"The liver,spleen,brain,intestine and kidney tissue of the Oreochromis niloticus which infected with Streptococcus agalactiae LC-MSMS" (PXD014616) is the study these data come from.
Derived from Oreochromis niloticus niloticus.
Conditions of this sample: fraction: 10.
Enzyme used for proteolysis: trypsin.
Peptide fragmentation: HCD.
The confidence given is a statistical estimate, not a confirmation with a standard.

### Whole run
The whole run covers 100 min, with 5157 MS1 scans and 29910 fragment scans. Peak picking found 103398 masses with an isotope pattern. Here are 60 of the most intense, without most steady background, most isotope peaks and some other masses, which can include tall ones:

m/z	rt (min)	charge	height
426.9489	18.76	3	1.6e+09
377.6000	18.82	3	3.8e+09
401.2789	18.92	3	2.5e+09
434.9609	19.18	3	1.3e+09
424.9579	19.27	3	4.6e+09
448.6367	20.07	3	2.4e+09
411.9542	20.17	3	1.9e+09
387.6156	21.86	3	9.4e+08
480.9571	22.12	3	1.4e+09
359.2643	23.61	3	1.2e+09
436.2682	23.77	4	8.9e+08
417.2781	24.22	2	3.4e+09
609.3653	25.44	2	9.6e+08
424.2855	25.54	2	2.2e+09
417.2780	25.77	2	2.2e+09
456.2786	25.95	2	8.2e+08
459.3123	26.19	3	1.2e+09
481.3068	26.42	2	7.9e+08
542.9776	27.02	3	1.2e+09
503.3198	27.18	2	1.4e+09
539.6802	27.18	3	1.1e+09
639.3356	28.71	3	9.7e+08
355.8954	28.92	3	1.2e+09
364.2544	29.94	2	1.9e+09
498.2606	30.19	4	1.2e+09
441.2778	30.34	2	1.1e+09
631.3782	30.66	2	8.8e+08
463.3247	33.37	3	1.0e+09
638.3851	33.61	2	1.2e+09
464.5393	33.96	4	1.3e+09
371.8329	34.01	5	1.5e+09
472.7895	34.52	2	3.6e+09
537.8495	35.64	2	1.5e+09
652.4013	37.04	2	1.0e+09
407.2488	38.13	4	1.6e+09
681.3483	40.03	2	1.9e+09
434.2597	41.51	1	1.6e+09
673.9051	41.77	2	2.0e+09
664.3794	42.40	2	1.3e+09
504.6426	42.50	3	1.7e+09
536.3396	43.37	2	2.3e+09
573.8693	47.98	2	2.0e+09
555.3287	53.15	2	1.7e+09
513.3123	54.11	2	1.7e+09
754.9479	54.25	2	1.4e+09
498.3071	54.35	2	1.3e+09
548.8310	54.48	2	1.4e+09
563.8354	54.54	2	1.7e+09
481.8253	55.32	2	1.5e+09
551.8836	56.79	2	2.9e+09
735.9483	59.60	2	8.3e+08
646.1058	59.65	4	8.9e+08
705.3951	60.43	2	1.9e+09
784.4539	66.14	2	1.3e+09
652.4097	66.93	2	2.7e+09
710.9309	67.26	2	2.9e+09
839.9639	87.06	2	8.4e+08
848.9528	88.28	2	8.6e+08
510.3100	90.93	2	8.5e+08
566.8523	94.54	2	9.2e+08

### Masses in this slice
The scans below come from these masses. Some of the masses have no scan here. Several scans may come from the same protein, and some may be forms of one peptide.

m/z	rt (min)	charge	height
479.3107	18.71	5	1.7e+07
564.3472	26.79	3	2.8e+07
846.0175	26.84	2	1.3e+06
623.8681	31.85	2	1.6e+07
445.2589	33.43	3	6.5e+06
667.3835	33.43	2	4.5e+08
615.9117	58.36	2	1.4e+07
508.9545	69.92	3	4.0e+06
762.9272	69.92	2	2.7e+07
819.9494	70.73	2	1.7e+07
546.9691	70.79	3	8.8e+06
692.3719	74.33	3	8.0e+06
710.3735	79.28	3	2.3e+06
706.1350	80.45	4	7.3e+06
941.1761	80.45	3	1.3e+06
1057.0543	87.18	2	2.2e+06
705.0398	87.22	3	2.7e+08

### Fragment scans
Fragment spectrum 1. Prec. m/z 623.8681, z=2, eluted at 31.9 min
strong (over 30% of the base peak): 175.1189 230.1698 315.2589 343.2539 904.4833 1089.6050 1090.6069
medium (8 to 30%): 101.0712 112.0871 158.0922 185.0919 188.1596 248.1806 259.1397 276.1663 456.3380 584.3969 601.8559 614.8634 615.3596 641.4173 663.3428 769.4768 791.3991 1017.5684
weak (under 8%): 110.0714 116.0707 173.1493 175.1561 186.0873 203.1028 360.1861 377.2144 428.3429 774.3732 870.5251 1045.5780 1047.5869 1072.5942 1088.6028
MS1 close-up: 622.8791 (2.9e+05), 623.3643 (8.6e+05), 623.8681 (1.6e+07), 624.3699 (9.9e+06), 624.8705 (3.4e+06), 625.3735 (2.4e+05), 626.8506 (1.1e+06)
Leading candidate: (tmt)-LLQGQTTTR, near certain, 99%
Marked peaks: tag ion 230.1698; y1 175.1189; b1 343.2539; y8 904.4833; a1 315.2589; b2 456.3380; b3 584.3969; b5 769.4768; y7 791.3991; y1-NH3 158.0922; y2-NH3 259.1397; y6 663.3428; TT-H2O internal 185.0919; imm. R-NH3 112.0871; prec-NH3²⁺ 615.3596; prec-H2O²⁺ 614.8634; b4 641.4173; y2 276.1663; imm. Q 101.0712; QG internal 186.0873; b6 870.5251; a2 428.3429; y7-NH3 774.3732; TT internal 203.1028; y3-NH3 360.1861; y3 377.2144

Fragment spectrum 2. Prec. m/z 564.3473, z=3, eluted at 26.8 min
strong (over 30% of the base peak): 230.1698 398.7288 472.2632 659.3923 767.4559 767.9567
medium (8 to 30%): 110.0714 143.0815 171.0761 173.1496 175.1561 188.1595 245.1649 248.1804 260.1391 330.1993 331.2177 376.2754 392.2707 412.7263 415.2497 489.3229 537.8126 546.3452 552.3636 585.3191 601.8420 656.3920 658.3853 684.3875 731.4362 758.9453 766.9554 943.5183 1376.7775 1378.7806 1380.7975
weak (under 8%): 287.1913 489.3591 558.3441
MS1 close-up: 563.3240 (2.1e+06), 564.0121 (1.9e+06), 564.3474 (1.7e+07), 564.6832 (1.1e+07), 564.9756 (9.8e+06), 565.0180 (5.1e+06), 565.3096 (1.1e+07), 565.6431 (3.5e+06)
Leading candidate: (tmt)-TQEK(tmt)EQIK(tmt), very likely, 90%
Marked peaks: tag ion 230.1698; y1 376.2754; b6²⁺ 601.8420; y5²⁺ 552.3636; b1 331.2177; b7²⁺ 658.3853; b5²⁺ 537.8126; y2 489.3591; prec-H2O³⁺ 558.3441

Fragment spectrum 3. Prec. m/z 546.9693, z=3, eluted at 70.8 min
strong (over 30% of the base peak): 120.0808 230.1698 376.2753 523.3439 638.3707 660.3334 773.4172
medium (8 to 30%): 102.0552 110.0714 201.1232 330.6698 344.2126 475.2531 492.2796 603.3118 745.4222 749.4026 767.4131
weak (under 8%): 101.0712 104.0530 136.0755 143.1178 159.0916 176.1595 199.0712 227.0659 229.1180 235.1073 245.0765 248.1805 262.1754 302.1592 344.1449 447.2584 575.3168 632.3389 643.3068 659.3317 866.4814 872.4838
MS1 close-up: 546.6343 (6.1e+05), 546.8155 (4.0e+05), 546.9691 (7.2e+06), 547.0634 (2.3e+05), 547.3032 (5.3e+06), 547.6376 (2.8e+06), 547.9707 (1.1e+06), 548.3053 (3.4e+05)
Leading candidate: (tmt)-NMQGLVEDFK(tmt), near certain, 99%
Marked peaks: b4 660.3334; y1 376.2753; y2 523.3439; imm. F 120.0808; b5 773.4172; tag ion 230.1698; y3 638.3707; y4 767.4131; a5 745.4222; b3 603.3118; b1 344.2126; b2 475.2531; y4-H2O 749.4026; imm. E 102.0552; VE-CO internal 201.1232; a2 447.2584; y5 866.4814; VE internal 229.1180; imm. M 104.0530; a3 575.3168; b6 872.4838; a4 632.3389; ED-H2O internal 227.0659; y2²⁺ 262.1754; b4-NH3 643.3068; imm. Q 101.0712; ED internal 245.0765; VED internal 344.1449

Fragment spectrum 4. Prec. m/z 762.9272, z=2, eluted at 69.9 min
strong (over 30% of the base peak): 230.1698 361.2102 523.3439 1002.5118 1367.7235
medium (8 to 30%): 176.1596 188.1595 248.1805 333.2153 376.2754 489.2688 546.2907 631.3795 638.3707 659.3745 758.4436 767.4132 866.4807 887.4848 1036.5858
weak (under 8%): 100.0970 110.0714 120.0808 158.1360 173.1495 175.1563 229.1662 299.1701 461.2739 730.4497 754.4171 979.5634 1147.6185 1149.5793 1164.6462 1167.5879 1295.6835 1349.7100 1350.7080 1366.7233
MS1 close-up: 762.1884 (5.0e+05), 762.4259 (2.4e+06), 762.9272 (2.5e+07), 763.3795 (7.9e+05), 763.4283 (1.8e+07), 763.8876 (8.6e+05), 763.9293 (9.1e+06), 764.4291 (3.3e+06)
Against scan 3, this peptide measures about 114.05 Da lighter. Recurring here: scan 3's y1, y2, y3, y4 and y5. Shifted by that mass: that scan's b2 to 361.2102 (b1 here), b3 to 489.2688 (b2 here), b4 to 546.2907 (b3 here), b5 to 659.3745 (b4 here), b6 to 758.4436 (b5 here).
Leading candidate: (tmt)-MQGLVEDFK(tmt), near certain, 99%
Marked peaks: tag ion 230.1698; y2 523.3439; b7 1002.5118; b1 361.2102; b4 659.3745; y1 376.2754; b2 489.2688; a1 333.2153; b3 546.2907; y4 767.4132; y3 638.3707; b5 758.4436; b6 887.4848; y7 1036.5858; a4 631.3795; y5 866.4807; y8 1164.6462; imm. F 120.0808; a2 461.2739; prec-NH3²⁺ 754.4171; y8-NH3 1147.6185; y6 979.5634; a5 730.4497; b8 1149.5793; QGL internal 299.1701

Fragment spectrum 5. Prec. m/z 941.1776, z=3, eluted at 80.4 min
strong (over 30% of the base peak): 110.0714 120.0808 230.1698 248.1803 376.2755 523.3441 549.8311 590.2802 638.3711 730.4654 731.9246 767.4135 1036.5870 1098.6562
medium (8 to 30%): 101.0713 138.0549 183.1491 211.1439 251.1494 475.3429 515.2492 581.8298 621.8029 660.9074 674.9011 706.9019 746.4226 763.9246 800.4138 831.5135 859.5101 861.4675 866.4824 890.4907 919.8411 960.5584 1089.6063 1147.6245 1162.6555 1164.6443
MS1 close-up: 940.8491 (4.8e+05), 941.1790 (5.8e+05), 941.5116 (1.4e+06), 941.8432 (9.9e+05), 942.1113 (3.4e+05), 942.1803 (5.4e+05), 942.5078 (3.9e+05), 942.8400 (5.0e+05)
Against scan 3, the neutral mass is about 1182.62 Da heavier. The peaks in common include scan 3's y1, y2, y3, y4 and y5.
Leading candidate: (tmt)-M(ox)K(tmt)LEADLHNMQGLVEDFK(tmt), near certain, 99%
Marked peaks: tag ion 230.1698; imm. H 110.0714; y1 376.2755; y2 523.3441; imm. F 120.0808; y4 767.4135; y7 1036.5870; b6-CH4SO 1098.6562; y3 638.3711; y5 866.4824; b6²⁺ 581.8298; b9²⁺ 763.9246; prec-CH4SO³⁺ 919.8411; y8 1164.6443; b6 1162.6555; imm. Q 101.0713; LH internal 251.1494; b8²⁺ 706.9019; y8-NH3 1147.6245

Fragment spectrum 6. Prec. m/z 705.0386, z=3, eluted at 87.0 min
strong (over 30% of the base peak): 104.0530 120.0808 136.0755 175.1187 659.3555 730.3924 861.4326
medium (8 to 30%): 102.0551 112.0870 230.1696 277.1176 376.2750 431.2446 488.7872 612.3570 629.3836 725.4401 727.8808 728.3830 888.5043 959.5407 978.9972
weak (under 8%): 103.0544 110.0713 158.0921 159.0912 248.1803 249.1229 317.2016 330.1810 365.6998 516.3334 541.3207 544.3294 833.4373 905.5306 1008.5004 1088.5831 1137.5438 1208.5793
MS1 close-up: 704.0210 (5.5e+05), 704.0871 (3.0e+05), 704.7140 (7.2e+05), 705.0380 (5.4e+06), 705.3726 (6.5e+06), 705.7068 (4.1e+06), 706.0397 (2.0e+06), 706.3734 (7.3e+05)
Leading candidate: (tmt)-SNIDAMFEAYIANLRR, near certain, 99%
Marked peaks: imm. F 120.0808; y1 175.1187; b5 730.3924; b4 659.3555; b6 861.4326; imm. Y 136.0755; imm. M 104.0530; tag ion 230.1696; y5-NH3 612.3570; FE internal 277.1176; b2 431.2446; y8²⁺ 488.7872; y12²⁺+i 728.3830; y12²⁺ 727.8808; imm. E 102.0551; imm. R-NH3 112.0870; y7-NH3 888.5043; y6-NH3 725.4401; y8-NH3 959.5407; y5 629.3836; b7 1008.5004; b8 1137.5438; b3 544.3294; y9-NH3 1088.5831; b9 1208.5793; a3 516.3334; b1 317.2016; a6 833.4373; y1-NH3 158.0921; y4-NH3 541.3207; FE-CO internal 249.1229; y7 905.5306

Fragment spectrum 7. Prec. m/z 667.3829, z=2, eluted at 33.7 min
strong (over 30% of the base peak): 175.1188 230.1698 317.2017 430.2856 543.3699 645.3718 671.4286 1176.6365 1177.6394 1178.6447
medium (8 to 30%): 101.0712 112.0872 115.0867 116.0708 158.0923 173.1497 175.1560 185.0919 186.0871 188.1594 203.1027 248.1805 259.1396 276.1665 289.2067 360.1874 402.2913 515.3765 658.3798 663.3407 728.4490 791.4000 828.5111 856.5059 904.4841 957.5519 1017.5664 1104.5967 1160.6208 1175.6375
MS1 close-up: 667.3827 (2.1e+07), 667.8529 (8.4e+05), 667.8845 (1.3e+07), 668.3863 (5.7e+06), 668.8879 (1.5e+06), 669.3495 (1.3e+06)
Compared with scan 1, the neutral mass is about 87.03 Da heavier. The peaks in common include that scan's y1, y2, y6, y7 and y8. Shifted by that mass: that scan's b1 to 430.2856 (b2 here), b2 to 543.3699 (b3 here), b3 to 671.4286 (b4 here), b4 to 728.4490 (b5 here), b5 to 856.5059 (b6 here).
Leading candidate: (tmt)-SLLQGQTTTR, near certain, 99%
Marked peaks: tag ion 230.1698; y1 175.1188; b1 317.2017; b2 430.2856; b3 543.3699; b4 671.4286; y1-NH3 158.0923; y2-NH3 259.1396; y8 904.4841; y6 663.3407; y7 791.4000; a1 289.2067; a2 402.2913; b6 856.5059; y9 1017.5664; imm. Q 101.0712; b5 728.4490; TT-H2O internal 185.0919; QG internal 186.0871; imm. R-NH3 112.0872; b7 957.5519; a3 515.3765; prec-H2O²⁺ 658.3798; y2 276.1665; a6 828.5111; TT internal 203.1027; y3-NH3 360.1874

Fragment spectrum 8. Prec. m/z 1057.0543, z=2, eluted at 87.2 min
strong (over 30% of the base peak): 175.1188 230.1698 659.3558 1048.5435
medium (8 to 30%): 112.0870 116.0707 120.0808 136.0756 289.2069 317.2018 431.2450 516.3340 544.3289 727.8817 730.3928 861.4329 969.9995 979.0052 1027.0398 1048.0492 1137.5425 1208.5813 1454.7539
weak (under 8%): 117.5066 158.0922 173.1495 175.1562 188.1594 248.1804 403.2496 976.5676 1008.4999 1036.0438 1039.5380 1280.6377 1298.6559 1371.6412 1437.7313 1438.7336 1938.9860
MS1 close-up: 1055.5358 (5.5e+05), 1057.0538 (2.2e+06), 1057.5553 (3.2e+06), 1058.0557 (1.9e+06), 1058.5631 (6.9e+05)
Same neutral mass as scan 6, at another charge and at about the same time. Shared peaks include that scan's b4, b5, b6, b7, b8, b9, y1 and y12²⁺.
Leading candidate: (tmt)-SNIDAMFEAYIANLRR, near certain, 99%
Marked peaks: y1 175.1188; b4 659.3558; tag ion 230.1698; prec-NH3²⁺ 1048.5435; b2 431.2450; b5 730.3928; b1 317.2018; y12²⁺ 727.8817; b6 861.4329; a3 516.3340; b3 544.3289; y12 1454.7539; imm. R-NH3 112.0870; imm. F 120.0808; prec-H2O²⁺ 1048.0492; imm. Y 136.0756; b8 1137.5425; b15²⁺ 969.9995; b9 1208.5813; a1 289.2069; y1-NH3 158.0922; a2 403.2496; y12-NH3+i 1438.7336; y12-NH3 1437.7313; b7 1008.4999; y8 976.5676; b10 1371.6412; b15 1938.9860

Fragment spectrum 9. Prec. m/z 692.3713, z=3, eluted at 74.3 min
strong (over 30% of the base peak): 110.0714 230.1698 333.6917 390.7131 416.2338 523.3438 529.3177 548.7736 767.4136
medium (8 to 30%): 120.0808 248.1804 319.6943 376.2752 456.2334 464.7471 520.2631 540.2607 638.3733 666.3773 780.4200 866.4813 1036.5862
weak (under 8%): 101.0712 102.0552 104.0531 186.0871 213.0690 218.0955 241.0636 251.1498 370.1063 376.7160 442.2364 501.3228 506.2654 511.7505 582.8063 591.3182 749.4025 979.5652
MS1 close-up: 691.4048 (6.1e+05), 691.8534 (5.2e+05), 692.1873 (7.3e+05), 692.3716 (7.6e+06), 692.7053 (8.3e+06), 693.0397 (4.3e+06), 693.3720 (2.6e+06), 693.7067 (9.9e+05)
Relative to scan 3, the neutral mass is about 436.21 Da heavier. Shared peaks include that scan's y1, y2, y3, y4 and y5. Moved by the same mass: that scan's b1 to 780.4200 (b5 here).
Leading candidate: (tmt)-ADLHNMQGLVEDFK(tmt), near certain, 99%
Marked peaks: b5²⁺ 390.7131; imm. H 110.0714; tag ion 230.1698; b4²⁺ 333.6917; b2 416.2338; y2 523.3438; b3 529.3177; b8²⁺ 548.7736; y4 767.4136; y1 376.2752; imm. F 120.0808; y3 638.3733; y5 866.4813; b6²⁺ 456.2334; b4 666.3773; y7 1036.5862; b7²⁺ 520.2631; b8-NH3²⁺ 540.2607; b5 780.4200; imm. Q 101.0712; imm. M 104.0531; y4-H2O 749.4025; b7-NH3²⁺ 511.7505; LH internal 251.1498; imm. E 102.0552; y6 979.5652; a3 501.3228; QG internal 186.0871

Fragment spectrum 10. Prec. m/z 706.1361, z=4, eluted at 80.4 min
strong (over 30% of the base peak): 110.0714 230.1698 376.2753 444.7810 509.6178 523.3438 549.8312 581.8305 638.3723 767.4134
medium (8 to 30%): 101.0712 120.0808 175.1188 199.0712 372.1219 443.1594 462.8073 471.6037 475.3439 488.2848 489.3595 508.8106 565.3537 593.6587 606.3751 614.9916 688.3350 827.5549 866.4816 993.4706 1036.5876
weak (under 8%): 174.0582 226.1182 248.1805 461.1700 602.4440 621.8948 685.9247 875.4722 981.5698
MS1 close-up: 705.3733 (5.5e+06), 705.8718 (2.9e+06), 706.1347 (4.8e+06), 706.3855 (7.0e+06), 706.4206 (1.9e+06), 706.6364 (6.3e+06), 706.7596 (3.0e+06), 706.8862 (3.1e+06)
Same neutral mass as scan 5, in a different charge state and at about the same time. Recurring here: scan 5's b6²⁺, y1, y2, y3, y4, y5 and y7.
Leading candidate: (tmt)-M(ox)K(tmt)LEADLHNMQGLVEDFK(tmt), near certain, 98%
Marked peaks: imm. H 110.0714; y1 376.2753; y3 638.3723; tag ion 230.1698; b9³⁺ 509.6178; y2 523.3438; y4 767.4134; b6²⁺ 581.8305; imm. F 120.0808; y5 866.4816; b12³⁺ 614.9916; b8³⁺ 471.6037; y7 1036.5876; imm. Q 101.0712

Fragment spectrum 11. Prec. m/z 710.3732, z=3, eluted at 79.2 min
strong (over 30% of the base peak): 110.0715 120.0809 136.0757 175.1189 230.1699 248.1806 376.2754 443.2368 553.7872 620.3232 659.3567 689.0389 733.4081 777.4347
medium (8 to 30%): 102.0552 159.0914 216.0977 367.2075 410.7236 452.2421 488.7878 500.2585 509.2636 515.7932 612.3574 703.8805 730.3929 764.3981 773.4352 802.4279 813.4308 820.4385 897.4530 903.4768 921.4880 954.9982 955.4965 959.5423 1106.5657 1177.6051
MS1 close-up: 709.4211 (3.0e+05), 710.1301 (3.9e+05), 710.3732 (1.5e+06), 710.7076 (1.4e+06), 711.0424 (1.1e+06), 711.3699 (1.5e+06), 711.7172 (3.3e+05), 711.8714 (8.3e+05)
Relative to scan 8, this peptide measures about 16.00 Da heavier. The peaks in common include that scan's b4, b5 and y1.
Leading candidate: (tmt)-SNIDAM(ox)FEAYIANLRR, very likely, 90%
Marked peaks: imm. F 120.0809; imm. Y 136.0757; tag ion 230.1699; prec-CH4SO³⁺ 689.0389; y1 175.1189; b4 659.3567; b5 730.3929; y8²⁺ 488.7878; b6-CH4SO 813.4308; y5-NH3 612.3574; y8-NH3 959.5423; imm. E 102.0552

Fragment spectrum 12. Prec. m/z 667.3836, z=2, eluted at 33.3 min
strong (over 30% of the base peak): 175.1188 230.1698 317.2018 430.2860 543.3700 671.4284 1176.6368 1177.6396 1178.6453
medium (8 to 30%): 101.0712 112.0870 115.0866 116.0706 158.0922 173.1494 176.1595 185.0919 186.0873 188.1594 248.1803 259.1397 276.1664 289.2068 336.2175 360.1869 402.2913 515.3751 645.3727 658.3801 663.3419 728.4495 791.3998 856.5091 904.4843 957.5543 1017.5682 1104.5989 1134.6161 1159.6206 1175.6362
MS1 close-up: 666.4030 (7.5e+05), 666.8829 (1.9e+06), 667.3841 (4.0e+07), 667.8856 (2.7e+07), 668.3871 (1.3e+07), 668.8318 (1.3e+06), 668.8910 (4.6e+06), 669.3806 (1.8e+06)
Same precursor as scan 7 and at about the same time. Shared peaks include that scan's b6, b7, y1, y2, y6, y7, y8 and y9.
Leading candidate: (tmt)-SLLQGQTTTR, near certain, 99%
Marked peaks: tag ion 230.1698; y1 175.1188; b1 317.2018; b3 543.3700; b2 430.2860; b4 671.4284; y8 904.4843; b6 856.5091; y2-NH3 259.1397; a1 289.2068; y7 791.3998; y1-NH3 158.0922; y6 663.3419; a2 402.2913; y9 1017.5682; prec-H2O²⁺ 658.3801; b5 728.4495; imm. R-NH3 112.0870; imm. Q 101.0712; QG internal 186.0873; y2 276.1664; b7 957.5543; y3-NH3 360.1869; a3 515.3751

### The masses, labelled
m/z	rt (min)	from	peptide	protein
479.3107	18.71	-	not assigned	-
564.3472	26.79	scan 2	(tmt)-TQEK(tmt)EQIK(tmt)	krt8 (or a close relative)
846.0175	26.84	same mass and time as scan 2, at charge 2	(tmt)-TQEK(tmt)EQIK(tmt)	krt8 (or a close relative)
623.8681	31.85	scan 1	(tmt)-LLQGQTTTR	krt8 (or a close relative)
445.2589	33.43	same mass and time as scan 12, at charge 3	(tmt)-SLLQGQTTTR	krt8 (or a close relative)
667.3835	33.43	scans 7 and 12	(tmt)-SLLQGQTTTR	krt8 (or a close relative)
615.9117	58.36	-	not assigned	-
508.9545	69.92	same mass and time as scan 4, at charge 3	(tmt)-MQGLVEDFK(tmt)	krt8 (or a close relative)
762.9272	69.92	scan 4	(tmt)-MQGLVEDFK(tmt)	krt8 (or a close relative)
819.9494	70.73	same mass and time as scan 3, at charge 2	(tmt)-NMQGLVEDFK(tmt)	krt8 (or a close relative)
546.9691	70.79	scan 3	(tmt)-NMQGLVEDFK(tmt)	krt8 (or a close relative)
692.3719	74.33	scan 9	(tmt)-ADLHNMQGLVEDFK(tmt)	krt8 (or a close relative)
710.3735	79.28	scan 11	(tmt)-SNIDAM(ox)FEAYIANLRR	krt8 (or a close relative)
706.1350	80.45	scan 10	(tmt)-M(ox)K(tmt)LEADLHNMQGLVEDFK(tmt)	krt8 (or a close relative)
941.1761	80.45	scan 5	(tmt)-M(ox)K(tmt)LEADLHNMQGLVEDFK(tmt)	krt8 (or a close relative)
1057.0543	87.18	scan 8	(tmt)-SNIDAMFEAYIANLRR	krt8 (or a close relative)
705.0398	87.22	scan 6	(tmt)-SNIDAMFEAYIANLRR	krt8 (or a close relative)

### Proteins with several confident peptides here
- Scans 1, 2, 3, 4, 5, 6, 7, 8, 9, 10, 11 and 12: 8 peptides of Keratin 8 (krt8, I3JRI8). These scans cover residues 110-117, 145-170 and 180-197 of its 520 residues.